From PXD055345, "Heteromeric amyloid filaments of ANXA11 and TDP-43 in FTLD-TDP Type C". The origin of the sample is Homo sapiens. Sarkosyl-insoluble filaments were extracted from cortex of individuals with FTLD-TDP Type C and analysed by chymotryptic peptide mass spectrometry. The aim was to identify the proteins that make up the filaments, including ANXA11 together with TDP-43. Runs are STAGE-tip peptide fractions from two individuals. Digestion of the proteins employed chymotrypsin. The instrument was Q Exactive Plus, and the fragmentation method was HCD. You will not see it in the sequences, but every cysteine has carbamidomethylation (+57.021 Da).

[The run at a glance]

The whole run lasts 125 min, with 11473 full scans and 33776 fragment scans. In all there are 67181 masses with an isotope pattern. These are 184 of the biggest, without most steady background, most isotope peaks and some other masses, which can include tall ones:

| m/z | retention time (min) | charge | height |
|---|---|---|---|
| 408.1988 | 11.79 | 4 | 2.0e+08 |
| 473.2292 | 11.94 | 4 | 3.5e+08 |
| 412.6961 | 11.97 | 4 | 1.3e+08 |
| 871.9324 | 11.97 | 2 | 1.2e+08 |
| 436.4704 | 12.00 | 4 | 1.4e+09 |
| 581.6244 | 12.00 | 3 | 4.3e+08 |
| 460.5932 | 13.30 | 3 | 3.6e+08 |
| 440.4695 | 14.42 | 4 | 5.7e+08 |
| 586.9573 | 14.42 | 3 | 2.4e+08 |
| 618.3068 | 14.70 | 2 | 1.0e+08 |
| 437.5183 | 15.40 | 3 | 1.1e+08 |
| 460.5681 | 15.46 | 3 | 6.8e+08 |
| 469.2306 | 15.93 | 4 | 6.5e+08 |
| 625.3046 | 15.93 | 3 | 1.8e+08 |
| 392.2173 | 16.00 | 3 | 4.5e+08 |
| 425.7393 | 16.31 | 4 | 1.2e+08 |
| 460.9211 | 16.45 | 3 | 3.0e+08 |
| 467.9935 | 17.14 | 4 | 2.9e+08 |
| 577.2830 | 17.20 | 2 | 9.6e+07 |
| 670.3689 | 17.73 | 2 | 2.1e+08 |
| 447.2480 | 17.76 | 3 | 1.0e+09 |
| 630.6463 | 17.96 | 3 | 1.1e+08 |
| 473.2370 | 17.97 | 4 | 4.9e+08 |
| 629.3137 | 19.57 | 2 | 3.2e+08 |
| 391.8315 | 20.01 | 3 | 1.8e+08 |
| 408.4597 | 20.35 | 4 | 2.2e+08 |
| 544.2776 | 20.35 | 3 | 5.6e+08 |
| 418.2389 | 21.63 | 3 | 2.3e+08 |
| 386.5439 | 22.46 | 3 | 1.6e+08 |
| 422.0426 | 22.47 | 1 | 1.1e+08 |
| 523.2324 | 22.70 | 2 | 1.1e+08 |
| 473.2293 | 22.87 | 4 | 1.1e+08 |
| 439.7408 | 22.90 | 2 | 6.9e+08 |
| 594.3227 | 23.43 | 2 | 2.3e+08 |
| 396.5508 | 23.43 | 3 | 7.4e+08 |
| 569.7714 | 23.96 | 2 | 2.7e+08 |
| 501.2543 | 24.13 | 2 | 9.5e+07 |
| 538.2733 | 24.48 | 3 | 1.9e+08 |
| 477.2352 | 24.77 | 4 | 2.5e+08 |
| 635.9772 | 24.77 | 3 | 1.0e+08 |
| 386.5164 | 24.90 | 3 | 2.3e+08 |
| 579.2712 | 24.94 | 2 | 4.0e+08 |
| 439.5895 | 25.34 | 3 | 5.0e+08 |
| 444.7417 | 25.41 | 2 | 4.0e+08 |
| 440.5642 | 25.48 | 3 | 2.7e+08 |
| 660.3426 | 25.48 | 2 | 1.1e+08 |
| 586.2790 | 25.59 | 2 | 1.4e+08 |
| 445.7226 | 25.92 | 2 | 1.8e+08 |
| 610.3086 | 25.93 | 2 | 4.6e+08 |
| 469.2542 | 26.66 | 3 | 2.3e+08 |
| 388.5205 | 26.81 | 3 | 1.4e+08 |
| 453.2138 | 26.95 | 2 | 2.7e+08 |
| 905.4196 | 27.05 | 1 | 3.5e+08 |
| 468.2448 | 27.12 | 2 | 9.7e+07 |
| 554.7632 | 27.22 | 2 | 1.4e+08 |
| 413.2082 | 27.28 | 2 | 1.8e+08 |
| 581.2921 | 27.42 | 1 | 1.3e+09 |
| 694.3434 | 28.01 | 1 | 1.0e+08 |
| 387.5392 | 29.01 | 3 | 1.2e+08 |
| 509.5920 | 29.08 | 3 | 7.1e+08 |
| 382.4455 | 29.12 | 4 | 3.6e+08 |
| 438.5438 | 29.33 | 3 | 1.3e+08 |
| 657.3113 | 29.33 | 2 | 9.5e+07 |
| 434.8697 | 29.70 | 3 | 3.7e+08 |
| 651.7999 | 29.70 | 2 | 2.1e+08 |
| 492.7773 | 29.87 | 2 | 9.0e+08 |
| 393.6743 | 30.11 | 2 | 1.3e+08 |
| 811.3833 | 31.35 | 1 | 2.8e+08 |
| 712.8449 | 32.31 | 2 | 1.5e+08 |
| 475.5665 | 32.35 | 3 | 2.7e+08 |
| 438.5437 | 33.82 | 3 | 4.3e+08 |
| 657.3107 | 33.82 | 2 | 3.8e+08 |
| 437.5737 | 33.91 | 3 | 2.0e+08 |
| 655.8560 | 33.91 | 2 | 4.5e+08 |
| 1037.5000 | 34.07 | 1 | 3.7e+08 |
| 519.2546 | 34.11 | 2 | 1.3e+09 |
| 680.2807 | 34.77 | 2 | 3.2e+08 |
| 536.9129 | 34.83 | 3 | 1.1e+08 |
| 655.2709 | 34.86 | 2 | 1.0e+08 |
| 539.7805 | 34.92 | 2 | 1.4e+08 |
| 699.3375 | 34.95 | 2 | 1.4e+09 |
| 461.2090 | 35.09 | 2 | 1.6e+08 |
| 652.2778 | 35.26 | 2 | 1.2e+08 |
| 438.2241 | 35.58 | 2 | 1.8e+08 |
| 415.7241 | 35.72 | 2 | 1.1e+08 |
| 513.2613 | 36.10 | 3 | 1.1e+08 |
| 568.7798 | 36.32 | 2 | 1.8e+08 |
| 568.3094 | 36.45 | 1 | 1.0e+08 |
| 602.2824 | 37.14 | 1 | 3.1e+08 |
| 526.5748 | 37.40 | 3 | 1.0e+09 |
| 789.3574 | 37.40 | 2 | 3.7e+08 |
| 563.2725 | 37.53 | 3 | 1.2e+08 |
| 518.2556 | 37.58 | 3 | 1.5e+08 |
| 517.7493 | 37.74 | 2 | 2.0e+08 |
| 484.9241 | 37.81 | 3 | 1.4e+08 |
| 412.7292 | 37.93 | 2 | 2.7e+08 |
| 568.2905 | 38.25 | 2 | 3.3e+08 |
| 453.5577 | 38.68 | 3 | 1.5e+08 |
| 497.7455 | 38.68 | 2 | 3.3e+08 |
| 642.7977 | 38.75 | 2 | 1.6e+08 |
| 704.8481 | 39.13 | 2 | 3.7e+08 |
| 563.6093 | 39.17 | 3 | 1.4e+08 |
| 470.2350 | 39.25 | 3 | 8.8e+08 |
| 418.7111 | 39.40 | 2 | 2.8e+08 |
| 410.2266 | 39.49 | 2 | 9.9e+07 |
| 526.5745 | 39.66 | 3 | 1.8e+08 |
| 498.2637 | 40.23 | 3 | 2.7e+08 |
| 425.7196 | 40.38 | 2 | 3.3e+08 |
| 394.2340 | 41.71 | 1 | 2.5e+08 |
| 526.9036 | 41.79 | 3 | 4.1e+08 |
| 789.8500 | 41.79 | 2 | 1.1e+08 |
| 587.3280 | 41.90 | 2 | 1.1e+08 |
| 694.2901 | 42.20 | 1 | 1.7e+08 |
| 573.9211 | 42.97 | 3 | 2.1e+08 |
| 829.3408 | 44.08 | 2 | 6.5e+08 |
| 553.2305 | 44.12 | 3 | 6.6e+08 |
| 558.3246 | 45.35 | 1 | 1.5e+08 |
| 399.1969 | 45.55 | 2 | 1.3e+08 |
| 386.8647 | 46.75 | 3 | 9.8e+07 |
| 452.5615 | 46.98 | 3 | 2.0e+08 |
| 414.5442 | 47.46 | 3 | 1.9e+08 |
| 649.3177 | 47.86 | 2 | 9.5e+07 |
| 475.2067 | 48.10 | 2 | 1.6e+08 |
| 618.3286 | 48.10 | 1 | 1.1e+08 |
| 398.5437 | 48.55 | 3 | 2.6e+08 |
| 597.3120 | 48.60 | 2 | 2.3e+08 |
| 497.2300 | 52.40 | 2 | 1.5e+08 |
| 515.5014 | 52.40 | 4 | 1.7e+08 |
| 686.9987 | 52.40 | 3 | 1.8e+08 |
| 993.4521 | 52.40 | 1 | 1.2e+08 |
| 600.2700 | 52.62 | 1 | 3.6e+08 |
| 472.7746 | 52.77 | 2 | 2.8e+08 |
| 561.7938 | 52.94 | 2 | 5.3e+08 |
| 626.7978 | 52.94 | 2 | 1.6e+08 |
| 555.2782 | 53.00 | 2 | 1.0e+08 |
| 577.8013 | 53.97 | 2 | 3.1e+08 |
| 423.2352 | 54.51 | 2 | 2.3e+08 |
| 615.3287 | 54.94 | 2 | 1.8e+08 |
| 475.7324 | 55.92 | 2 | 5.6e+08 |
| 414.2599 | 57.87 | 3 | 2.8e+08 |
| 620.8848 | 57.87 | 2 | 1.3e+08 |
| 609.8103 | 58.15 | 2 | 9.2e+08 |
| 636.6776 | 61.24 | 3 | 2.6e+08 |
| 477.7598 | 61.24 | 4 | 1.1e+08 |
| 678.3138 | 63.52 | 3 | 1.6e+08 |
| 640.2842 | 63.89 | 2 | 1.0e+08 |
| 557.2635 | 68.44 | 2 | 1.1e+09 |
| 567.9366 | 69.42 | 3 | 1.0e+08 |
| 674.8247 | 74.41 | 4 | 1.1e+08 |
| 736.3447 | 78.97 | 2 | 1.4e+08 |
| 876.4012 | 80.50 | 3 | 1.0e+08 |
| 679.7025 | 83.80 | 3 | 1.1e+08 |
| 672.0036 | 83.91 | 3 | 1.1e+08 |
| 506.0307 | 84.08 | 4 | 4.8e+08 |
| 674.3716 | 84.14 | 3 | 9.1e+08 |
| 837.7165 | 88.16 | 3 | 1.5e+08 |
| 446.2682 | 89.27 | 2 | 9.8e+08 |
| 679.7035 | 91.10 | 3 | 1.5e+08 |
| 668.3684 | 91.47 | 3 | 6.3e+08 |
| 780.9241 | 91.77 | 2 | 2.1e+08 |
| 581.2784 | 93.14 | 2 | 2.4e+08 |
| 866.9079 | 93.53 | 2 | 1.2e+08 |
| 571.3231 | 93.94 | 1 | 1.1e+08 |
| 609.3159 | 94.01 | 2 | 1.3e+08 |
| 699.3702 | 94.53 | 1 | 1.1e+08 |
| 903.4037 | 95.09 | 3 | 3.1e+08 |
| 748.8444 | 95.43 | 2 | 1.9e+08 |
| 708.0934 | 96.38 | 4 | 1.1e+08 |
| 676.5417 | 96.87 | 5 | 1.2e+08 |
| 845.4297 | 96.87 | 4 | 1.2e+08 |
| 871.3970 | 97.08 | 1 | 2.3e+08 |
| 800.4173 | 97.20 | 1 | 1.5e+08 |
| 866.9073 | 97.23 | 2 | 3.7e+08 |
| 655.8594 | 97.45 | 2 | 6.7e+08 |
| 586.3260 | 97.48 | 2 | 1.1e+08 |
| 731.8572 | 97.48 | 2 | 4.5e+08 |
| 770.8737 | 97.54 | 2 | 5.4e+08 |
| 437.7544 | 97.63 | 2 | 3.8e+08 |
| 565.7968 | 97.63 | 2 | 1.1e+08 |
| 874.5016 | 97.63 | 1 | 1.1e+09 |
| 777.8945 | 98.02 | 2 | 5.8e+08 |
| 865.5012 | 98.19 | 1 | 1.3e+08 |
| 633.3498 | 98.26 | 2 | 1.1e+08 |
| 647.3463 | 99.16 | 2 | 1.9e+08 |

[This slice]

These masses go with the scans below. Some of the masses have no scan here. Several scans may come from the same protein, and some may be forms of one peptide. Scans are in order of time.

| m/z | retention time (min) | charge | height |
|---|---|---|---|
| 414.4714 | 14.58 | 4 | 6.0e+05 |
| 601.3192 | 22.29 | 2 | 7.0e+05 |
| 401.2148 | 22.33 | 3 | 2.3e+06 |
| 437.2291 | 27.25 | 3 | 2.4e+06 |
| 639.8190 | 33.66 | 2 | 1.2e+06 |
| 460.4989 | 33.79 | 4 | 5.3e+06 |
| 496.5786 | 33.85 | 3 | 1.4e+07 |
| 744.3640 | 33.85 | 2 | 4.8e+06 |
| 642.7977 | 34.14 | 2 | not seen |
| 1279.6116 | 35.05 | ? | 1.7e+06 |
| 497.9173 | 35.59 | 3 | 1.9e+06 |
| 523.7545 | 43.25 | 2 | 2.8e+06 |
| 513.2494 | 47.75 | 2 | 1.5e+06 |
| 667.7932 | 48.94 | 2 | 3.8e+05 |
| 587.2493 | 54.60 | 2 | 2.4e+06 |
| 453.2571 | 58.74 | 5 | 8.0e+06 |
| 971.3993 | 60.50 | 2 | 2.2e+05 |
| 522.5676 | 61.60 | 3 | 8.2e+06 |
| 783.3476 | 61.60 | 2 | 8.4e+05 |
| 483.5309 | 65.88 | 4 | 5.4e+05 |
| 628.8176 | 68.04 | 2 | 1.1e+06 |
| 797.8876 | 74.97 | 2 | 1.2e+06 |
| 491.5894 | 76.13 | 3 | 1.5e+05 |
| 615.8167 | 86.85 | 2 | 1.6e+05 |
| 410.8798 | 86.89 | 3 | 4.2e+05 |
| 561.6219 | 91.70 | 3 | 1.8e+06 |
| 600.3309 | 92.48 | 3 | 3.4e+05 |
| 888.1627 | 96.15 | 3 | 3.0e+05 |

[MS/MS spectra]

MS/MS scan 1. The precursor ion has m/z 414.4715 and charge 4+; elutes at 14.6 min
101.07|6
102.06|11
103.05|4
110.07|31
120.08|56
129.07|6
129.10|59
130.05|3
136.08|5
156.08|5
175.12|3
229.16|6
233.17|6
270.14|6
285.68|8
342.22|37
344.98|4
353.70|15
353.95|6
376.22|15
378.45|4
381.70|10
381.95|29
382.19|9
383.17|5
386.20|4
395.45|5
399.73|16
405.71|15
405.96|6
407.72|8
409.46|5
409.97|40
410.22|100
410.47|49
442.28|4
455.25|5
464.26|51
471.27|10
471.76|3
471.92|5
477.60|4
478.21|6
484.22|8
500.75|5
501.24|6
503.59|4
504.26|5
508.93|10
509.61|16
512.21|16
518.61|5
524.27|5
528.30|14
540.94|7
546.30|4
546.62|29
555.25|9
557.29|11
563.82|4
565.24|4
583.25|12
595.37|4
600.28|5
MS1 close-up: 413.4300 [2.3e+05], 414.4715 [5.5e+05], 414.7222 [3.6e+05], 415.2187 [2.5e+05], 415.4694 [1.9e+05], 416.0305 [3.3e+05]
Peak identities: 229.16 (y(2) +PL); 342.22 (y(6)++); 399.73 (y(7)++ +D); 464.26 (y(8)++ +E); 528.30 (y(9)++ +K); 563.82 (y(10)++ +A); 376.22 (y(10)+++); 471.27 (y(12)+++ +RE); 353.70 (y(12)++++); 509.61 (y(13)+++ +D); 600.28 (b(5)); 595.37 (y(5)-NH3); 455.25 (y(8)-H2O++); 383.17 (b(3)-NH3); 512.21 (b(4)-NH3); 583.25 (b(5)-NH3); 478.21 (b(8)-NH3++); 101.07 (a(1)); 409.97 (precursor-H2O++++); 410.22 (precursor-NH3++++); 102.06 (imm(E)); 353.95 (y(12)++++ isotope); 410.47 (precursor-NH3++++ isotope)
Candidate: QDREAKEDAARRPL (99%)
Protein: Acyl-coenzyme A thioesterase MBLAC2 (MBLAC2, Q68D91)

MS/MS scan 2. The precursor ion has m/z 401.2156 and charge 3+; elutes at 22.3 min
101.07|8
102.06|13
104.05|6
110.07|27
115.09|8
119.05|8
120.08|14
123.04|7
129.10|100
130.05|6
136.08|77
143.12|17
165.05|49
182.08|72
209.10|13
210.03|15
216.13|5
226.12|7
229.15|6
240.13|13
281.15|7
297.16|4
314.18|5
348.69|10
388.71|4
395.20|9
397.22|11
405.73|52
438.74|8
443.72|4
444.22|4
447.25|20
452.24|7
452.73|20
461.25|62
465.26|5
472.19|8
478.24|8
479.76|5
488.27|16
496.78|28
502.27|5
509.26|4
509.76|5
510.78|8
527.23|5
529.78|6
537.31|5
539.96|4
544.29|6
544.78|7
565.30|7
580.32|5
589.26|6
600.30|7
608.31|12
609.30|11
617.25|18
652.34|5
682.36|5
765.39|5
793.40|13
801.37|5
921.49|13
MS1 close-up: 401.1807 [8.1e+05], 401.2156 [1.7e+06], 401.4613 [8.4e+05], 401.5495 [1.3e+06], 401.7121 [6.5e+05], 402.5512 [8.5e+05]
Peak identities: 182.08 (y(1) +Y); 281.15 (y(2) +V); 314.18 (b(3) +KGQ); 348.69 (b(6)++ +PRE); 397.22 (b(7)++ +P); 921.49 (b(8) +Q); 461.25 (b(8)++); 510.78 (b(9)++ +V); 297.16 (b(3)-NH3); 388.71 (b(7)-NH3++); 452.24 (b(8)-H2O++); 452.73 (b(8)-NH3++); 502.27 (b(9)-NH3++); 608.31 (PREPQ internal); 101.07 (imm(Q)); 102.06 (imm(E)); 136.08 (imm(Y))
Candidate: KGQPREPQVY (99%)
Protein: Immunoglobulin gamma-1 heavy chain (P0DOX5) (or a close relative)

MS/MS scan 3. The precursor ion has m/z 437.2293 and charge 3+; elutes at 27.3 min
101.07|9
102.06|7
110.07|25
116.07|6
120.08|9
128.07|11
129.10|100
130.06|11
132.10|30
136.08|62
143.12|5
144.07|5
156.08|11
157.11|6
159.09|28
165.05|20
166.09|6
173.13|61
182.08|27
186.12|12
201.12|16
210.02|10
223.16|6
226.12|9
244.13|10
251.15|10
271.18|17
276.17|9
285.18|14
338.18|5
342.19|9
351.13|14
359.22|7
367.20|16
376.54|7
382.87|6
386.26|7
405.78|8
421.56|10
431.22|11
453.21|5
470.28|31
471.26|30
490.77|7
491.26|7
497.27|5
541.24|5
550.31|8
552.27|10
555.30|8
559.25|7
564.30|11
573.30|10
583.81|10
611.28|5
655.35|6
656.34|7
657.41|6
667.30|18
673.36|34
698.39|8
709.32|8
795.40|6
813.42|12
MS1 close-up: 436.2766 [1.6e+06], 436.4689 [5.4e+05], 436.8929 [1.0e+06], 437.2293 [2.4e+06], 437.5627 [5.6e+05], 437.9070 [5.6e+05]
Peak identities: 182.08 (y(1) +Y); 338.18 (y(2) +R); 453.21 (y(3) +D); 552.27 (y(4) +V); 667.30 (y(5) +D); 795.40 (y(6) +K); 555.30 (y(9)++ +KSV); 583.81 (y(10)++ +G); 144.07 (b(1) +[+42.0106]-T); 497.27 (b(5)-H2O); 116.07 (a(1)); 431.22 (precursor-H2O+++); 136.08 (imm(Y))
Candidate: [+42.0106]-TGKSVKDVDRY (99%)
Protein: Stromal membrane-associated protein 2 (SMAP2, Q8WU79)

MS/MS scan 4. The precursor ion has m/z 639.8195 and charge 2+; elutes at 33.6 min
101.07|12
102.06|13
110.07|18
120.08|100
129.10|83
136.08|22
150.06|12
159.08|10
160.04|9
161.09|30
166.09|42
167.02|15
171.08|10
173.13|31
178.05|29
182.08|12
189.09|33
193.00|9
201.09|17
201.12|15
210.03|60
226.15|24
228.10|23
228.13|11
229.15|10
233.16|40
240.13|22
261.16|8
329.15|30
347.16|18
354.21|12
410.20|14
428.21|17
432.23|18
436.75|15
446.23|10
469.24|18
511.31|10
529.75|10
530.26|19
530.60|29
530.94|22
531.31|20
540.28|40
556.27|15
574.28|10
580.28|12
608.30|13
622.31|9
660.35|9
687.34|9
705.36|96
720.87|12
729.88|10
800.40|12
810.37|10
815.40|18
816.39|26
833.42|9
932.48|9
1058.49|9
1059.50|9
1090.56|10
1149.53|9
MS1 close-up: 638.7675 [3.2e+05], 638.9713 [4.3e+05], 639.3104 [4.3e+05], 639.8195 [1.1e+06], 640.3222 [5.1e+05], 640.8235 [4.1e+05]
Peak identities: 166.09 (y(1) +F); 608.30 (y(5)); 705.36 (y(6) +P); 833.42 (y(7) +Q); 932.48 (y(8) +V); 1090.56 (y(10) +GT); 189.09 (b(2) +TS); 347.16 (b(4) +GT); 446.23 (b(5) +V); 574.28 (b(6) +Q); 687.34 (y(6)-H2O); 815.40 (y(7)-H2O); 816.39 (y(7)-NH3); 171.08 (b(2)-H2O); 228.10 (b(3)-H2O); 329.15 (b(4)-H2O); 428.21 (b(5)-H2O); 556.27 (b(6)-H2O); 161.09 (a(2)); 354.21 (QPK internal); 469.24 (PKQD internal); 540.28 (PKQDA internal); 101.07 (imm(Q)); 120.08 (imm(F))
Candidate: TSGTVQPKQDAF (99%)
Protein: Clathrin interactor 1 (CLINT1, Q14677)

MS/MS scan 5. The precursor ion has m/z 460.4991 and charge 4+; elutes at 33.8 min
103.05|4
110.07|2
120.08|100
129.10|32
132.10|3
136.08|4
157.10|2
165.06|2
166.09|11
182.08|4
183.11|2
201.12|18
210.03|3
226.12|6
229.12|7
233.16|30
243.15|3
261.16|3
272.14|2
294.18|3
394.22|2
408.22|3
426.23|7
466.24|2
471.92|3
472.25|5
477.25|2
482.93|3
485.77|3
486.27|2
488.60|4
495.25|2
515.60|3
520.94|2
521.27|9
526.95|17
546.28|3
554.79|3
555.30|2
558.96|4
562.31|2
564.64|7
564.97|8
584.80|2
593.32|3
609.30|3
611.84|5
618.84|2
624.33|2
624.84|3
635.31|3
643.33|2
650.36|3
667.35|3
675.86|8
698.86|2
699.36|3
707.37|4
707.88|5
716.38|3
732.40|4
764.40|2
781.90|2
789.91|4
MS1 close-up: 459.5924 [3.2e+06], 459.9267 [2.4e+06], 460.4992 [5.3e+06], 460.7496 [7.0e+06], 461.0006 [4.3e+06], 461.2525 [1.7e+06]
Peak identities: 166.09 (y(1) +F); 294.18 (y(2) +K); 408.22 (y(3) +N); 495.25 (y(4) +S); 609.30 (y(5) +N); 554.79 (y(9)++); 618.84 (y(10)++ +K); 675.86 (y(11)++ +N); 732.40 (y(12)++ +L); 488.60 (y(12)+++); 789.91 (y(13)++ +D); 526.95 (y(13)+++); 564.64 (y(14)+++ +I); 261.16 (b(2) +FI); 716.38 (b(12)++); 477.25 (y(4)-H2O); 546.28 (y(9)-NH3++); 667.35 (y(11)-NH3++); 243.15 (b(2)-H2O); 485.77 (b(8)-H2O++); 486.27 (b(8)-NH3++); 707.37 (b(12)-H2O++); 707.88 (b(12)-NH3++); 764.40 (b(13)-H2O++); 233.16 (a(2)); 201.12 (ID-CO internal); 229.12 (ID internal); 120.08 (imm(F)); 564.97 (y(14)+++ isotope)
Candidate: FIDLNKKENKNSNKF (99%)
Protein: Phytanoyl-CoA hydroxylase-interacting protein (PHYHIP, Q92561) (or a close relative)

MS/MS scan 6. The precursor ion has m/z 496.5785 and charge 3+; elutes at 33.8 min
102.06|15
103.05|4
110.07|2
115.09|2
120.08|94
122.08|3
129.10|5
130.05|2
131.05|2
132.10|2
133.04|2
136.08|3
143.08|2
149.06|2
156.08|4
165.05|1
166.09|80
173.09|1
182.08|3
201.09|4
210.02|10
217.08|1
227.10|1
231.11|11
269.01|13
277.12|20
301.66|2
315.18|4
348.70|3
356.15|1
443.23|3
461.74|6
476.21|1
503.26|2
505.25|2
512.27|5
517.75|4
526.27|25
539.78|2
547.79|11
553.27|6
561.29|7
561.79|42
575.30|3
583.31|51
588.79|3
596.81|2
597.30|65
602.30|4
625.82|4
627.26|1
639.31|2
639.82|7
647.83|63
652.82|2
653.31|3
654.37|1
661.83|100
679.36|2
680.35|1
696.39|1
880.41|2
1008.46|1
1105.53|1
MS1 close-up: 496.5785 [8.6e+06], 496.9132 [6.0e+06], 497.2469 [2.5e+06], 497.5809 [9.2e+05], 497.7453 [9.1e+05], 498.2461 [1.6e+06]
Peak identities: 166.09 (y(1) +F); 315.18 (b(3) +TGR); 696.39 (b(6) +QPR); 348.70 (b(6)++); 461.74 (b(8)++ +PE); 526.27 (b(9)++ +E); 561.79 (b(10)++ +A); 597.30 (b(11)++ +A); 661.83 (b(12)++ +E); 277.12 (y(2)-H2O); 679.36 (b(6)-NH3); 517.75 (b(9)-NH3++); 1105.53 (b(10)-NH3); 553.27 (b(10)-NH3++); 588.79 (b(11)-NH3++); 652.82 (b(12)-H2O++); 653.31 (b(12)-NH3++); 115.09 (AA-CO internal); 143.08 (AA internal); 173.09 (EA-CO internal); 201.09 (EA internal); 227.10 (PE internal); 356.15 (PEE internal); 627.26 (PEEAAE internal); 102.06 (imm(E)); 120.08 (imm(F))
Candidate: TGRQPRPEEAAEF (99%)
Protein: Glyoxylate reductase/hydroxypyruvate reductase (GRHPR, Q9UBQ7)

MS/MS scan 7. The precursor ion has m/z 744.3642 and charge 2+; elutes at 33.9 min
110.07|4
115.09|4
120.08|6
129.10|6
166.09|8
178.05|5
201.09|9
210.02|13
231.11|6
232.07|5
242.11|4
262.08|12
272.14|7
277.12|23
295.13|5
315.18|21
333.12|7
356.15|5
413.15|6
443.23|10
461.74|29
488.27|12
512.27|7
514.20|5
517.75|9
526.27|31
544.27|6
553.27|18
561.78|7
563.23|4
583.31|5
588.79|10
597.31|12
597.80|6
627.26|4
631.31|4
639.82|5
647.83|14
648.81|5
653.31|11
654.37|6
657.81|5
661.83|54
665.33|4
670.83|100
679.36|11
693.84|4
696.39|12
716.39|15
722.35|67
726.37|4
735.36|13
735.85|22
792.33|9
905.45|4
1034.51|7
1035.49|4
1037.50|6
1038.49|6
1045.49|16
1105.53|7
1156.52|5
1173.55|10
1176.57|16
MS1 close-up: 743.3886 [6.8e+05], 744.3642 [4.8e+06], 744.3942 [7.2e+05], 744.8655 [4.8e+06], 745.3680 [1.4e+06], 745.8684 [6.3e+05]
The same neutral mass as scan 6, in a different charge state and at about the same time. Recurring here: that scan's b(3), b(6), b(8)++, b(9)++, b(10)++, b(11)++, b(12)++ and y(1).
Peak identities: 166.09 (y(1) +F); 295.13 (y(2) +E); 792.33 (y(7)); 1045.49 (y(9) +PR); 1173.55 (y(10) +Q); 665.33 (y(11)++ +R); 693.84 (y(12)++ +G); 315.18 (b(3) +TGR); 443.23 (b(4) +Q); 696.39 (b(6) +PR); 461.74 (b(8)++ +PE); 526.27 (b(9)++ +E); 561.78 (b(10)++ +A); 597.31 (b(11)++ +A); 661.83 (b(12)++ +E); 277.12 (y(2)-H2O); 1156.52 (y(10)-NH3); 679.36 (b(6)-NH3); 905.45 (b(8)-NH3); 1034.51 (b(9)-NH3); 517.75 (b(9)-NH3++); 1105.53 (b(10)-NH3); 553.27 (b(10)-NH3++); 1176.57 (b(11)-NH3); 588.79 (b(11)-NH3++); 653.31 (b(12)-NH3++); 735.36 (precursor-H2O++); 735.85 (precursor-NH3++); 201.09 (EA internal); 356.15 (PEE internal); 627.26 (PEEAAE internal); 120.08 (imm(F))
Candidate: TGRQPRPEEAAEF (99%)
Protein: Glyoxylate reductase/hydroxypyruvate reductase (GRHPR, Q9UBQ7)

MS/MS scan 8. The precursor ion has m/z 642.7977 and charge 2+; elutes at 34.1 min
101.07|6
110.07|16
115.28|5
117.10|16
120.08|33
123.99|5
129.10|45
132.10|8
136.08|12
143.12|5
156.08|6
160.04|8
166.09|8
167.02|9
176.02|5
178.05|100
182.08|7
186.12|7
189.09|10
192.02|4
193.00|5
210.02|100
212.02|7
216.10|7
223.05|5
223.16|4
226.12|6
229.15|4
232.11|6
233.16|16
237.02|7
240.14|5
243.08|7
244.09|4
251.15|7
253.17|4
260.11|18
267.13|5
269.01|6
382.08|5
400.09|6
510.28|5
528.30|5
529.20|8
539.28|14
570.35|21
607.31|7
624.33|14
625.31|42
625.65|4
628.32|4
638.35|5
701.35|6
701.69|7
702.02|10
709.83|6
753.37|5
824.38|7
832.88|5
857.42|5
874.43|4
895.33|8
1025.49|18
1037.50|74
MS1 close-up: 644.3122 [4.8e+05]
Peak identities: 166.09 (y(1) +F); 267.13 (y(2) +T); 539.28 (y(5) +GKS); 638.35 (y(6) +V); 753.37 (y(7) +D); 1025.49 (y(10) +GSQ); 260.11 (b(2) +VC); 232.11 (a(2)); 101.07 (imm(Q)); 120.08 (imm(F))
Candidate: VCGSQDVGKSTF (90%)
Protein: Polynucleotide 5'-hydroxyl-kinase NOL9 (NOL9, Q5SY16)

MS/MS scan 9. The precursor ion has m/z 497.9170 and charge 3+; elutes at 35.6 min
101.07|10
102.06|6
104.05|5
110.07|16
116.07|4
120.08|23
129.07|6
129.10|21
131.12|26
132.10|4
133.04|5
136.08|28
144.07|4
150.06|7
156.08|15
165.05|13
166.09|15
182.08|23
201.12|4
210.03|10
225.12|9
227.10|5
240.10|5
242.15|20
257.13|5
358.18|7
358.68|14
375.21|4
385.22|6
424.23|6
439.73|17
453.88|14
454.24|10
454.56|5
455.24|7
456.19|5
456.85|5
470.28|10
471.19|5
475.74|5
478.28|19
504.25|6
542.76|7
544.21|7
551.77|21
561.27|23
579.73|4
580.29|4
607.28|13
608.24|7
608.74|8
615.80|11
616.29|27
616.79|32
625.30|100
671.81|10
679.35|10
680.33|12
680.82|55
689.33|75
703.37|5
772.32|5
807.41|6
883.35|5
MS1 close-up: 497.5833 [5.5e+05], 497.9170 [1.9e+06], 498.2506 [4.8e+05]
Peak identities: 166.09 (y(1) +F); 478.28 (y(4) +GVR); 375.21 (y(6)++ +RD); 439.73 (y(7)++ +E); 504.25 (y(8)++ +E); 561.27 (y(9)++ +N); 625.30 (y(10)++ +Q); 689.33 (y(11)++ +Q); 242.15 (b(2) +IQ); 616.29 (y(10)-H2O++); 616.79 (y(10)-NH3++); 680.33 (y(11)-H2O++); 680.82 (y(11)-NH3++); 225.12 (b(2)-NH3); 257.13 (QQ internal); 101.07 (imm(Q)); 102.06 (imm(E)); 120.08 (imm(F))
Candidate: IQQNEERDGVRF picked at isotope +1 (99%)
Protein: Protein transport protein Sec23A (SEC23A, Q15436) (or a close relative)

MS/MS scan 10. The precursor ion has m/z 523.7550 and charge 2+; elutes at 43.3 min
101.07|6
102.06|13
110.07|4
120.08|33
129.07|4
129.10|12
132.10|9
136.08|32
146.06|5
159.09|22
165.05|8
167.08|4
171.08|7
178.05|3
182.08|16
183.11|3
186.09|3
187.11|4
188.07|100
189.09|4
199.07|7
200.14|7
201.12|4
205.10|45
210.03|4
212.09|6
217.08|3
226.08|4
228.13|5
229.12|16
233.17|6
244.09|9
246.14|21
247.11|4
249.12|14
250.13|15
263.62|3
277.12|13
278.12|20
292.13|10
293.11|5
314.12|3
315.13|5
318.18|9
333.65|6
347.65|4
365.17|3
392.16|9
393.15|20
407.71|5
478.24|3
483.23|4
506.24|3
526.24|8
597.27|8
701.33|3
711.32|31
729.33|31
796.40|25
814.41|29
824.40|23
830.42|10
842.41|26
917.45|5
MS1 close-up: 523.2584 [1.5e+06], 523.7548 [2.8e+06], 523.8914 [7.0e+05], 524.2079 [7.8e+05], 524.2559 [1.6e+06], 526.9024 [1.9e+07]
Peak identities: 205.10 (y(1) +W); 318.18 (y(2) +I); 830.42 (y(7)); 917.45 (y(8) +S); 217.08 (b(2) +ES); 729.33 (b(7)); 365.17 (b(7)++); 842.41 (b(8) +I); 199.07 (b(2)-H2O); 526.24 (b(5)-H2O); 263.62 (b(5)-H2O++); 597.27 (b(6)-H2O); 711.32 (b(7)-H2O); 824.40 (b(8)-H2O); 102.06 (a(1)); 189.09 (a(2)); 701.33 (a(7)); 814.41 (a(8)); 159.09 (imm(W))
Candidate: ESGNRANIW (99%)
Protein: Acyl-coenzyme A thioesterase MBLAC2 (MBLAC2, Q68D91)

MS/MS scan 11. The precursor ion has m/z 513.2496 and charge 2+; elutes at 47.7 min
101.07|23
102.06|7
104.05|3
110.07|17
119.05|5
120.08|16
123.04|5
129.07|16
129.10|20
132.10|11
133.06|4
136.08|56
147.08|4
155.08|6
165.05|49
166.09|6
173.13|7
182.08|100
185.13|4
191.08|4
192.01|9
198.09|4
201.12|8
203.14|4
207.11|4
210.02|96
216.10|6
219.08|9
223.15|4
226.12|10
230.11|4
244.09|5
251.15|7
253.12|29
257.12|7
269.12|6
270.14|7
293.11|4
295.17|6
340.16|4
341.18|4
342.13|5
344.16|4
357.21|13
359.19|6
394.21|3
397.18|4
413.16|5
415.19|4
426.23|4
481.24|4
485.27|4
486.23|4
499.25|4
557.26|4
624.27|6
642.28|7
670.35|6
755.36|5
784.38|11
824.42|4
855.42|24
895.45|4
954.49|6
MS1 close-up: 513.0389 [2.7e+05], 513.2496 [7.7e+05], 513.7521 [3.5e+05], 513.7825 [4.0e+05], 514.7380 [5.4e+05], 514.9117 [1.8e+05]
Peak identities: 182.08 (y(1) +Y); 253.12 (y(2) +A); 129.07 (b(2) +GA); 257.12 (b(3) +Q); 344.16 (b(4) +S); 415.19 (b(5) +A); 486.23 (b(6) +A); 397.18 (b(5)-H2O); 642.28 (b(8)-H2O); 755.36 (b(9)-H2O); 101.07 (a(2)); 230.11 (SAA internal); 359.19 (ASSL internal); 136.08 (imm(Y))
Candidate: GAQSAASSLAY (99%)
Protein: RNA-binding protein 14 (RBM14, Q96PK6)

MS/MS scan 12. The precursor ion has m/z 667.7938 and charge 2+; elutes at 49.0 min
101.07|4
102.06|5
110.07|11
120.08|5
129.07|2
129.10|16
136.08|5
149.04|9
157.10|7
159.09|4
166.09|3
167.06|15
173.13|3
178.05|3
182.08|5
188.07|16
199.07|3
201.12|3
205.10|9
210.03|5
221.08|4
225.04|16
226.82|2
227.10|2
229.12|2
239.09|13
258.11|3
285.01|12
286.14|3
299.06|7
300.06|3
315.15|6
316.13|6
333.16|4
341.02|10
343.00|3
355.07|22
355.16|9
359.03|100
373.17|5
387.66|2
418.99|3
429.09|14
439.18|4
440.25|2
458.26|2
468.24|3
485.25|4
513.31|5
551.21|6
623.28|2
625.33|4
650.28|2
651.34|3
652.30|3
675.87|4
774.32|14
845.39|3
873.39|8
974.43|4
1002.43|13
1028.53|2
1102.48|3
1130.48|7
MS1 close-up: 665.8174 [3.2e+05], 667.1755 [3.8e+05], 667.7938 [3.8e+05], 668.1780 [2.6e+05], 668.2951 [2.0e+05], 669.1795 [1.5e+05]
Peak identities: 205.10 (y(1) +W); 333.16 (y(2) +Q); 485.25 (b(5)); 774.32 (b(7) +CE); 387.66 (b(7)++); 873.39 (b(8) +V); 1002.43 (b(9) +E); 1130.48 (b(10) +Q); 315.15 (y(2)-H2O); 316.13 (y(2)-NH3); 974.43 (a(9)); 101.07 (imm(Q)); 102.06 (imm(E)); 159.09 (imm(W))
Candidate: ARAADCEVEQW (95%)
Protein: Glyoxylate reductase/hydroxypyruvate reductase (GRHPR, Q9UBQ7)

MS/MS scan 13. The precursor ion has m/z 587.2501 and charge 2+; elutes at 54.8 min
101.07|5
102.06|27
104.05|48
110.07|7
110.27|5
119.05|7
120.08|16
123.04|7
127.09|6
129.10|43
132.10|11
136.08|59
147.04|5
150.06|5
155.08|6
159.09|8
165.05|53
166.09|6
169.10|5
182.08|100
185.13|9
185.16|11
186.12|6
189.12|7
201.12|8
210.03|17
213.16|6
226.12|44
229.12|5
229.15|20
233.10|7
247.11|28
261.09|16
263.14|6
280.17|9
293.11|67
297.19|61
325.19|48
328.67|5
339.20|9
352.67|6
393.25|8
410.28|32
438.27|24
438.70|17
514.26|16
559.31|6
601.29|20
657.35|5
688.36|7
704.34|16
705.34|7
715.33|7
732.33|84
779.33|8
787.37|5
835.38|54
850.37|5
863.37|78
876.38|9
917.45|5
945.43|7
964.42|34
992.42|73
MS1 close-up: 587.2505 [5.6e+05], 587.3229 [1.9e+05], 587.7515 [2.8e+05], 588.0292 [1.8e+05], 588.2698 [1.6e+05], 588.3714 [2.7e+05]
Peak identities: 182.08 (y(1) +Y); 514.26 (b(4)); 601.29 (b(5) +S); 732.33 (b(6) +M); 863.37 (b(7) +M); 992.42 (b(8) +E); 293.11 (y(2)-H2O); 835.38 (a(7)); 964.42 (a(8)); 233.10 (ME-CO internal); 261.09 (ME internal); 102.06 (imm(E)); 104.05 (imm(M)); 136.08 (imm(Y))
Candidate: LREDSMMEY (99%)
Protein: Radixin (RDX, P35241)

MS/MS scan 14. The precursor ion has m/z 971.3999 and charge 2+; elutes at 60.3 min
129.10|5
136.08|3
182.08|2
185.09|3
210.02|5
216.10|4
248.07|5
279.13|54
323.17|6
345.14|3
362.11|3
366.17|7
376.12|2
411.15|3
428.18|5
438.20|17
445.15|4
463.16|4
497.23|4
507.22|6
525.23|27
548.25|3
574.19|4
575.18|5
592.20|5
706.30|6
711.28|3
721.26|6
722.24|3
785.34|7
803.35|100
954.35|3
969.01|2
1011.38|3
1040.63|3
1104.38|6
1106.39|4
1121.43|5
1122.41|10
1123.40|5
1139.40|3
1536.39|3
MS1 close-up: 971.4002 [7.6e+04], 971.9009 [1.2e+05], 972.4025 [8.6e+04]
Peak identities: 182.08 (y(1) +Y); 279.13 (y(2) +P); 366.17 (y(3) +S); 706.30 (y(6) +PQD); 803.35 (y(7) +P); 248.07 (b(2) +SC); 362.11 (b(3) +N); 463.16 (b(4) +T); 592.20 (b(5) +E); 954.35 (b(8) +FNT); 1011.38 (b(9) +G); 785.34 (y(7)-H2O); 445.15 (b(4)-H2O); 574.19 (b(5)-H2O); 575.18 (b(5)-NH3); 721.26 (b(6)-H2O); 722.24 (b(6)-NH3); 1121.43 (b(10)-H2O); 1122.41 (b(10)-NH3); 185.09 (SP internal); 216.10 (NT internal); 323.17 (QPP internal); 345.14 (NTE internal); 376.12 (CNT internal); 428.18 (PQDS internal); 438.20 (PPQD internal); 525.23 (PPQDS internal); 136.08 (imm(Y))
Candidate: SCNTEFNTGQPPQDSPY (99%)
Protein: Phytanoyl-CoA hydroxylase-interacting protein (PHYHIP, Q92561)

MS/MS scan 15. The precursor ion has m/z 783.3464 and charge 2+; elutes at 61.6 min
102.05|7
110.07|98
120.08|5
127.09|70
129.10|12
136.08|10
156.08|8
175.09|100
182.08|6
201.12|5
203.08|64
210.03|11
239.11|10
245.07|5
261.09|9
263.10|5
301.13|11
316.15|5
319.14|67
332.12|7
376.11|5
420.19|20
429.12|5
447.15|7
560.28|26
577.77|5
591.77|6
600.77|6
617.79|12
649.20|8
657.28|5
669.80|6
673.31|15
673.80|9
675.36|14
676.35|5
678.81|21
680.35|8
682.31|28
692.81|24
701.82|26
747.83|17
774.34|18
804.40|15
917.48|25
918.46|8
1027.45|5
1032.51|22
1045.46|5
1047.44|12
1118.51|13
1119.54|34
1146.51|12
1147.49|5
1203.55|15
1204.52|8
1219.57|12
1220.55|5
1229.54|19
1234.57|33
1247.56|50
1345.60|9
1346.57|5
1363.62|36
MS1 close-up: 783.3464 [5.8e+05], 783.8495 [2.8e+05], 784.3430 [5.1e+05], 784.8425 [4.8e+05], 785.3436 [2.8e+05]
Peak identities: 182.08 (y(1) +Y); 319.14 (y(2) +H); 420.19 (y(3) +T); 675.36 (y(5) +RV); 804.40 (y(6) +E); 917.48 (y(7) +L); 1032.51 (y(8) +D); 1119.54 (y(9) +S); 560.28 (y(9)++); 1234.57 (y(10) +D); 617.79 (y(10)++); 1363.62 (y(11) +E); 682.31 (y(11)++); 747.83 (y(12)++ +M); 203.08 (b(2) +AM); 332.12 (b(3) +E); 649.20 (b(6) +DSD); 1047.44 (b(9) +LER); 1146.51 (b(10) +V); 1247.56 (b(11) +T); 692.81 (b(12)++ +H); 301.13 (y(2)-H2O); 1345.60 (y(11)-H2O); 673.31 (y(11)-H2O++); 673.80 (y(11)-NH3++); 1229.54 (b(11)-H2O); 175.09 (a(2)); 1118.51 (a(10)); 1219.57 (a(11)); 774.34 (precursor-H2O++); 201.12 (VT internal); 239.11 (TH internal); 245.07 (ED internal); 261.09 (ME internal); 316.15 (SDL internal); 102.05 (imm(E)); 110.07 (imm(H)); 136.08 (imm(Y))
Candidate: AMEDSDLERVTHY (99%)
Protein: Phytanoyl-CoA hydroxylase-interacting protein (PHYHIP, Q92561)

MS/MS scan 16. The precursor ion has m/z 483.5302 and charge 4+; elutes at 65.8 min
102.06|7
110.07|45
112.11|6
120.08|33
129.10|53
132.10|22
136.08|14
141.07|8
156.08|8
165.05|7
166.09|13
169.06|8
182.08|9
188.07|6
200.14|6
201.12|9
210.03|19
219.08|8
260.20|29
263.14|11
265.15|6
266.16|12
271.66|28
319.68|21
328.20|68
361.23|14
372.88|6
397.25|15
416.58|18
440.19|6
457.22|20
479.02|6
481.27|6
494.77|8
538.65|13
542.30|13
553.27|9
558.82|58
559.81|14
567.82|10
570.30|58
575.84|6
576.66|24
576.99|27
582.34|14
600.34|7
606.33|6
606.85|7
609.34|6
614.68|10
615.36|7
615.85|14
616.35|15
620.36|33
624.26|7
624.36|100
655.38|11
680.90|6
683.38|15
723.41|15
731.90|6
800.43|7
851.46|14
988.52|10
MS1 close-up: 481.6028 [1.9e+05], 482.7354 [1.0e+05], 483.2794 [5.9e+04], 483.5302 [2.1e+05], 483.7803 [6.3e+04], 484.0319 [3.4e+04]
Peak identities: 132.10 (y(1) +L); 260.20 (y(2) +K); 397.25 (y(3) +H); 575.84 (y(9)++); 624.36 (y(10)++ +P); 416.58 (y(10)+++); 680.90 (y(11)++ +L); 620.36 (y(15)+++); 457.22 (b(4)); 570.30 (b(5) +L); 683.38 (b(6) +L); 582.34 (b(10)++); 600.34 (b(15)+++); 615.36 (y(10)-H2O++); 615.85 (y(10)-NH3++); 169.06 (b(2)-NH3); 440.19 (b(4)-NH3); 553.27 (b(5)-NH3); 542.30 (a(5)); 655.38 (a(6)); 479.02 (precursor-NH3++++); 723.41 (PQRVLE internal); 102.06 (imm(E)); 110.07 (imm(H)); 616.35 (y(10)-NH3++ isotope)
Candidate: ANDRLLPQRVLEQHKL picked at isotope +1 (99%)
Protein: Radixin (RDX, P35241)

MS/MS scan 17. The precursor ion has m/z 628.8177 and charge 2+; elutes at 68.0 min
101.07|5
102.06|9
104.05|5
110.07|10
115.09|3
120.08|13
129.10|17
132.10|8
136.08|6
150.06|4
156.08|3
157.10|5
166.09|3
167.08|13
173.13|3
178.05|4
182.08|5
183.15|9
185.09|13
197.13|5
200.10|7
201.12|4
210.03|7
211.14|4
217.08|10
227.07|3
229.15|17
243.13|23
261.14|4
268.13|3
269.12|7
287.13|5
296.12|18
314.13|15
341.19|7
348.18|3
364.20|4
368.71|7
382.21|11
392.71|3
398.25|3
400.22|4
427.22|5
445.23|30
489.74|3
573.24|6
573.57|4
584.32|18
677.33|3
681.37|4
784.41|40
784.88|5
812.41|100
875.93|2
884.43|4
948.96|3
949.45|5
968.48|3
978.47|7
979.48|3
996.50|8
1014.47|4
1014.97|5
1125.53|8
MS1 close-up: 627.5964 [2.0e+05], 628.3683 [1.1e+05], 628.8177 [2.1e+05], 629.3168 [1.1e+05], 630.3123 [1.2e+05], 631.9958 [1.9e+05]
Peak identities: 132.10 (y(1) +L); 261.14 (y(2) +E); 348.18 (y(3) +S); 445.23 (y(4) +P); 398.25 (b(4)); 584.32 (b(6) +GE); 681.37 (b(7) +P); 341.19 (b(7)++); 812.41 (b(8) +M); 996.50 (b(10) +PS); 1125.53 (b(11) +E); 243.13 (y(2)-H2O); 427.22 (y(4)-H2O); 489.74 (b(10)-H2O++); 101.07 (a(2)); 784.41 (a(8)); 157.10 (PS-CO internal); 167.08 (PS-H2O internal); 185.09 (PS internal); 217.08 (SE internal); 296.12 (PSE-H2O internal); 314.13 (PSE internal); 102.06 (imm(E)); 104.05 (imm(M))
Candidate: AGLRGEPMPSEL (99%)
Protein: Glyoxylate reductase/hydroxypyruvate reductase (GRHPR, Q9UBQ7)

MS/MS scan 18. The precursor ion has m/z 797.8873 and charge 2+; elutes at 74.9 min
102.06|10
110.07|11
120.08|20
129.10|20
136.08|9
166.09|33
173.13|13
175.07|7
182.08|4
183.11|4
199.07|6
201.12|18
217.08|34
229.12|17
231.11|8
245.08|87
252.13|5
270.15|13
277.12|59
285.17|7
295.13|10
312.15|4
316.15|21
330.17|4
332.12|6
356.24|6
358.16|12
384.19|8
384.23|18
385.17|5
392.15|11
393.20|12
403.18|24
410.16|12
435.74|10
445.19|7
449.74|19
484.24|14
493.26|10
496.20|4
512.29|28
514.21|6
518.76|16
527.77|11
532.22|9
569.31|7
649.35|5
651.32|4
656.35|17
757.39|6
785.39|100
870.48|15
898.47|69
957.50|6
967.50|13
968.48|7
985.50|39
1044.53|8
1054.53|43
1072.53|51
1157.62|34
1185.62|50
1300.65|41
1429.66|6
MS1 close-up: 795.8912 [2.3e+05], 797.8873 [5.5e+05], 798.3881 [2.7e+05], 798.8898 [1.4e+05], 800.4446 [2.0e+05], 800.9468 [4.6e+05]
Peak identities: 166.09 (y(1) +F); 295.13 (y(2) +E); 410.16 (y(3) +D); 285.17 (b(2) +RQ); 384.23 (b(3) +V); 512.29 (b(4) +Q); 569.31 (b(5) +G); 656.35 (b(6) +S); 785.39 (b(7) +E); 393.20 (b(7)++); 898.47 (b(8) +I); 449.74 (b(8)++); 985.50 (b(9) +S); 493.26 (b(9)++); 1072.53 (b(10) +S); 1185.62 (b(11) +I); 1300.65 (b(12) +D); 277.12 (y(2)-H2O); 392.15 (y(3)-H2O); 384.19 (b(7)-H2O++); 967.50 (b(9)-H2O); 968.48 (b(9)-NH3); 1054.53 (b(10)-H2O); 527.77 (b(10)-H2O++); 356.24 (a(3)); 870.48 (a(8)); 957.50 (a(9)); 1157.62 (a(11)); 173.13 (IS-CO internal); 175.07 (SS internal); 183.11 (IS-H2O internal); 199.07 (SE-H2O internal); 201.12 (IS internal); 217.08 (SE internal); 229.12 (ID internal); 245.08 (DE internal); 312.15 (SEI-H2O internal); 316.15 (SID internal); 330.17 (SEI internal); 358.16 (IDE internal); 403.18 (SSID internal); 445.19 (SIDE internal); 102.06 (imm(E)); 120.08 (imm(F))
Candidate: RQVQGSEISSIDEF (99%)
Protein: Vacuolar protein sorting-associated protein 28 homolog (VPS28, Q9UK41)

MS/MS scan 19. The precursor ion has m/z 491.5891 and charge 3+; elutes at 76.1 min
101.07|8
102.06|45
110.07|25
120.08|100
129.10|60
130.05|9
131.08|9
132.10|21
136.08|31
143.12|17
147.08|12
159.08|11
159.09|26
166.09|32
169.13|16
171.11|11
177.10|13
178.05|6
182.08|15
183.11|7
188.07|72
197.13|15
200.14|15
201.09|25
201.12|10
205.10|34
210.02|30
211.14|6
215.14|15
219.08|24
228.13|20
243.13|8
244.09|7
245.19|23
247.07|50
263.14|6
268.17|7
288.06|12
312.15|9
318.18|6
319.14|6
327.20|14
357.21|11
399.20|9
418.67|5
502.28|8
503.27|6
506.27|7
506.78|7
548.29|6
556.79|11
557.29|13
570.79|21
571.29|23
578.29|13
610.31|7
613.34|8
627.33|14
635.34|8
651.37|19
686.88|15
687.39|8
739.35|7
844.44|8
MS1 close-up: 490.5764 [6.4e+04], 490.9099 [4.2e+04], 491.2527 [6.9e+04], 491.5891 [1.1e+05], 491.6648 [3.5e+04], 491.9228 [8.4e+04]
Peak identities: nothing assigned
Candidate: none found

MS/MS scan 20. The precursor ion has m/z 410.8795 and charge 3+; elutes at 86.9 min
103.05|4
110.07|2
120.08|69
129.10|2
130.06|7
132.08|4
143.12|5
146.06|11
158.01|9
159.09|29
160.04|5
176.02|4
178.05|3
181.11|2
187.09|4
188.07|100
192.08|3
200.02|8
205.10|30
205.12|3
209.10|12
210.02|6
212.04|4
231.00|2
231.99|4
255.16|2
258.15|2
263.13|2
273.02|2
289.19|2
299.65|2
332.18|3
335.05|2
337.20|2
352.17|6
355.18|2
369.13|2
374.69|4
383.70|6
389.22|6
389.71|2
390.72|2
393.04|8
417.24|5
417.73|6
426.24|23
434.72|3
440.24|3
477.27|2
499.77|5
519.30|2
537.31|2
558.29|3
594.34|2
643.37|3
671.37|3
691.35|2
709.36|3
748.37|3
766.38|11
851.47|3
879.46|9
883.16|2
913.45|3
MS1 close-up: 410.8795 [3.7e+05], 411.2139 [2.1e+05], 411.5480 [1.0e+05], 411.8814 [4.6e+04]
Peak identities: 205.10 (y(1) +W); 352.17 (y(2) +F); 209.10 (b(2) +AH); 337.20 (b(3) +K); 537.31 (b(5) +SL); 594.34 (b(6) +G); 709.36 (b(7) +D); 355.18 (b(7)++); 766.38 (b(8) +G); 383.70 (b(8)++); 879.46 (b(9) +I); 440.24 (b(9)++); 187.09 (y(1)-H2O); 691.35 (b(7)-H2O); 748.37 (b(8)-H2O); 374.69 (b(8)-H2O++); 181.11 (a(2)); 851.47 (a(9)); 258.15 (SLG internal); 110.07 (imm(H)); 120.08 (imm(F)); 159.09 (imm(W))
Candidate: AHKSLGDGIFW (99%)
Protein: Acyl-coenzyme A thioesterase MBLAC2 (MBLAC2, Q68D91)

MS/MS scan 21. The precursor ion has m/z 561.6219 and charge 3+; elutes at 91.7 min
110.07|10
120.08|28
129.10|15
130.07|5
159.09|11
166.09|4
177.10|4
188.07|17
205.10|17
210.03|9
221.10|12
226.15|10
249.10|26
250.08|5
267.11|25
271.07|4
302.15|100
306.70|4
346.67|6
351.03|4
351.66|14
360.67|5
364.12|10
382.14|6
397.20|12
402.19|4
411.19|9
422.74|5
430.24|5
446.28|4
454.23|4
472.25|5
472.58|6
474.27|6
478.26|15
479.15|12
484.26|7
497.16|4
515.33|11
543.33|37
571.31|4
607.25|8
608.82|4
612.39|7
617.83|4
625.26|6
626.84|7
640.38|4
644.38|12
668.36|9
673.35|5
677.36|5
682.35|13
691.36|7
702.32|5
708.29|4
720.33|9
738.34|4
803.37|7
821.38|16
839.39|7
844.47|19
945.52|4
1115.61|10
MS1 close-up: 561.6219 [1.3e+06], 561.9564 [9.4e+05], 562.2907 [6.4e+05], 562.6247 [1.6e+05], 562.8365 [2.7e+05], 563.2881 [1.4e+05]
Peak identities: 205.10 (y(1) +W); 302.15 (y(2) +P); 844.47 (y(7)); 422.74 (y(7)++); 945.52 (y(8) +T); 267.11 (b(2) +EH); 382.14 (b(3) +D); 497.16 (b(4) +D); 625.26 (b(5) +K); 738.34 (b(6) +L); 839.39 (b(7) +T); 617.83 (b(11)++); 691.36 (b(12)++ +F); 249.10 (b(2)-H2O); 364.12 (b(3)-H2O); 479.15 (b(4)-H2O); 607.25 (b(5)-H2O); 720.33 (b(6)-H2O); 360.67 (b(6)-H2O++); 821.38 (b(7)-H2O); 411.19 (b(7)-H2O++); 608.82 (b(11)-H2O++); 682.35 (b(12)-H2O++); 226.15 (PK internal); 446.28 (KIGF internal); 543.33 (PKIGF internal); 640.38 (PKIGFP internal); 110.07 (imm(H)); 120.08 (imm(F)); 159.09 (imm(W))
Candidate: EHDDKLTPKIGFPW (99%)
Protein: Radixin (RDX, P35241)

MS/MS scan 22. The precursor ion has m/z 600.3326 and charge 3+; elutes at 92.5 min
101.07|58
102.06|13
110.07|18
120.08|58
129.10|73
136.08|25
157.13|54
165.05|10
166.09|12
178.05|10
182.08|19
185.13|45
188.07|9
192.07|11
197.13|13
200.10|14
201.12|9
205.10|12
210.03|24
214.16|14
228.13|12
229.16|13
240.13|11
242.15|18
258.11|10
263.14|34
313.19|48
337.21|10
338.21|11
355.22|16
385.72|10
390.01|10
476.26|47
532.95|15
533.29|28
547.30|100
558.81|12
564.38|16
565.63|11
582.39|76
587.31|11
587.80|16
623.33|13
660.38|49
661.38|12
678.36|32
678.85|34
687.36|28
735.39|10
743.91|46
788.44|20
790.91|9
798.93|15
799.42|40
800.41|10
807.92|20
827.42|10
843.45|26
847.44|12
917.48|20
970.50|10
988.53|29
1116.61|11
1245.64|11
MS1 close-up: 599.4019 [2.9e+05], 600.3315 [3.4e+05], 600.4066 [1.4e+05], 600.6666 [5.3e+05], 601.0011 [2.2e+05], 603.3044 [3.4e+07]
Peak identities: 263.14 (y(2) +ML); 476.26 (y(4) +GR); 547.30 (y(5) +A); 660.38 (y(6) +I); 788.44 (y(7) +Q); 917.48 (y(8) +E); 988.53 (y(9) +A); 1116.61 (y(10) +K); 558.81 (y(10)++); 1245.64 (y(11) +E); 623.33 (y(11)++); 687.36 (y(12)++ +Q); 743.91 (y(13)++ +L); 807.92 (y(14)++ +Q); 843.45 (y(15)++ +A); 185.13 (b(2) +LA); 313.19 (b(3) +Q); 970.50 (y(9)-H2O); 678.36 (y(12)-H2O++); 678.85 (y(12)-NH3++); 735.39 (y(13)-NH3++); 798.93 (y(14)-H2O++); 799.42 (y(14)-NH3++); 157.13 (a(2)); 200.10 (AQ internal); 214.16 (QL-CO internal); 242.15 (QL internal); 258.11 (QE internal); 101.07 (imm(Q)); 102.06 (imm(E))
Candidate: LAQLQEKAEQIAGRML (99%)
Protein: Phytanoyl-CoA hydroxylase-interacting protein (PHYHIP, Q92561)

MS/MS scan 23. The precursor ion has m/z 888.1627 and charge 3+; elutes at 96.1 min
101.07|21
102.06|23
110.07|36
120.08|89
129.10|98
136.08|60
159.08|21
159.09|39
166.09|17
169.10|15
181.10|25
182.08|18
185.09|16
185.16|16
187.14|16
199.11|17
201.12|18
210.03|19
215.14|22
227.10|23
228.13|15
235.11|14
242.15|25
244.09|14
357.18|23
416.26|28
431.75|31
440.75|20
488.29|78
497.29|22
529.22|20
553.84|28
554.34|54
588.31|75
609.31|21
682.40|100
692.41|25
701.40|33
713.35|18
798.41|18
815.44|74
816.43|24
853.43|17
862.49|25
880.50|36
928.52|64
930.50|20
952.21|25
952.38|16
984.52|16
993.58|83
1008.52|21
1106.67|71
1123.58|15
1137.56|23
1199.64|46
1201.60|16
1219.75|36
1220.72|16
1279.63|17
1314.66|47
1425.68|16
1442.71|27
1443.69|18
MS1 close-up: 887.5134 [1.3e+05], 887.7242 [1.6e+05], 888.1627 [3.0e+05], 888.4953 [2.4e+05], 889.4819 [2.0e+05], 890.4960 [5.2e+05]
Peak identities: 416.26 (y(3) +RQL); 588.31 (y(5) +GD); 701.40 (y(6) +L); 815.44 (y(7) +N); 928.52 (y(8) +I); 1199.64 (y(11) +GDV); 1314.66 (y(12) +D); 1442.71 (y(13) +Q); 554.34 (b(5)); 682.40 (b(6) +Q); 880.50 (b(8) +PT); 440.75 (b(8)++); 993.58 (b(9) +L); 497.29 (b(9)++); 1106.67 (b(10) +I); 553.84 (b(10)++); 1219.75 (b(11) +L); 242.15 (y(2)-H2O); 798.41 (y(7)-NH3); 713.35 (y(13)-NH3++); 120.08 (b(2)-NH3++); 862.49 (b(8)-H2O); 431.75 (b(8)-H2O++); 488.29 (b(9)-H2O++); 181.10 (PT-H2O internal); 187.14 (TL-CO internal); 199.11 (PT internal); 215.14 (TL internal); 228.13 (VQ internal); 244.09 (QD internal); 357.18 (LQD internal); 101.07 (imm(Q))
Candidate: RVQAVQPTLILQDGDVINLGDRQL picked at isotope +1 (99%)
Protein: Acyl-coenzyme A thioesterase MBLAC2 (MBLAC2, Q68D91)

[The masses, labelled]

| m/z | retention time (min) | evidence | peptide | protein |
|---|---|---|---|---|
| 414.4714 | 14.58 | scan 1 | QDREAKEDAARRPL | MBLAC2 |
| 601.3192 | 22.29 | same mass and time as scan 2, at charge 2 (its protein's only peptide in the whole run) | KGQPREPQVY | Immunoglobulin gamma-1 heavy chain (P0DOX5) (or a close relative) (rests on one peptide) |
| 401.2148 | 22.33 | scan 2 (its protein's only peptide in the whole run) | KGQPREPQVY | Immunoglobulin gamma-1 heavy chain (P0DOX5) (or a close relative) (rests on one peptide) |
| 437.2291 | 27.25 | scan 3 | [+42.0106]-TGKSVKDVDRY | SMAP2 |
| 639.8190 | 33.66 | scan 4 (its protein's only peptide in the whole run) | TSGTVQPKQDAF | CLINT1 (rests on one peptide) |
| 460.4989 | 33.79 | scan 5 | FIDLNKKENKNSNKF | PHYHIP (or a close relative) |
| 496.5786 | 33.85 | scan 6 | TGRQPRPEEAAEF | GRHPR |
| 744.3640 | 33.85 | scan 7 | TGRQPRPEEAAEF | GRHPR |
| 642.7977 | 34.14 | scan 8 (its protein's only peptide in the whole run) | VCGSQDVGKSTF | NOL9 (rests on one peptide) |
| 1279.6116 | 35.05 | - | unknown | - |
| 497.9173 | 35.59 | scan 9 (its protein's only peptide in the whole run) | IQQNEERDGVRF picked at isotope +1 | SEC23A (or a close relative) (rests on one peptide) |
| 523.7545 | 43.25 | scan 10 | ESGNRANIW | MBLAC2 |
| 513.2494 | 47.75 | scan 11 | GAQSAASSLAY | RBM14 |
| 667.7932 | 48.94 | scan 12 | ARAADCEVEQW | GRHPR |
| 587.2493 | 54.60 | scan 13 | LREDSMMEY | RDX |
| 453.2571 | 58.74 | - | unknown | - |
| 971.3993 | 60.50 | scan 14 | SCNTEFNTGQPPQDSPY | PHYHIP |
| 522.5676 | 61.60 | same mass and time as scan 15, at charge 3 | AMEDSDLERVTHY | PHYHIP |
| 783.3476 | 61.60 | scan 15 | AMEDSDLERVTHY | PHYHIP |
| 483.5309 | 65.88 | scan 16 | ANDRLLPQRVLEQHKL picked at isotope +1 | RDX |
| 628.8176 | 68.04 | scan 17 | AGLRGEPMPSEL | GRHPR |
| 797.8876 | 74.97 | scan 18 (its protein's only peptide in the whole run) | RQVQGSEISSIDEF | VPS28 (rests on one peptide) |
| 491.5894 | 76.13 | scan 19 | unknown | - |
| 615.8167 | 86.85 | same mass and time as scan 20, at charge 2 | AHKSLGDGIFW | MBLAC2 |
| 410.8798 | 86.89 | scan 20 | AHKSLGDGIFW | MBLAC2 |
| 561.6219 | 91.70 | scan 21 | EHDDKLTPKIGFPW | RDX |
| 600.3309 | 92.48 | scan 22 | LAQLQEKAEQIAGRML | PHYHIP |
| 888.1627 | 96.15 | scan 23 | RVQAVQPTLILQDGDVINLGDRQL picked at isotope +1 | MBLAC2 |

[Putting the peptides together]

- Scans 1, 10, 20 and 23: 4 peptides of Acyl-coenzyme A thioesterase MBLAC2 (MBLAC2, Q68D91). These scans cover residues 8-18, 25-33, 64-77 and 139-162 of its 279 residues.
- Scans 5, 14, 15 and 22: 4 peptides of Phytanoyl-CoA hydroxylase-interacting protein (PHYHIP, Q92561). These scans cover residues 25-52, 120-135 and 185-201 of its 330 residues. 1 of the peptides could also come from a close relative.
- Scans 6, 7, 12 and 17: 3 peptides of Glyoxylate reductase/hydroxypyruvate reductase (GRHPR, Q9UBQ7). These scans cover residues 24-34, 183-195 and 315-326 of its 328 residues.
- Scans 13, 16 and 21: 3 peptides of Radixin (RDX, P35241). These scans cover residues 148-163, 183-191 and 229-242 of its 583 residues.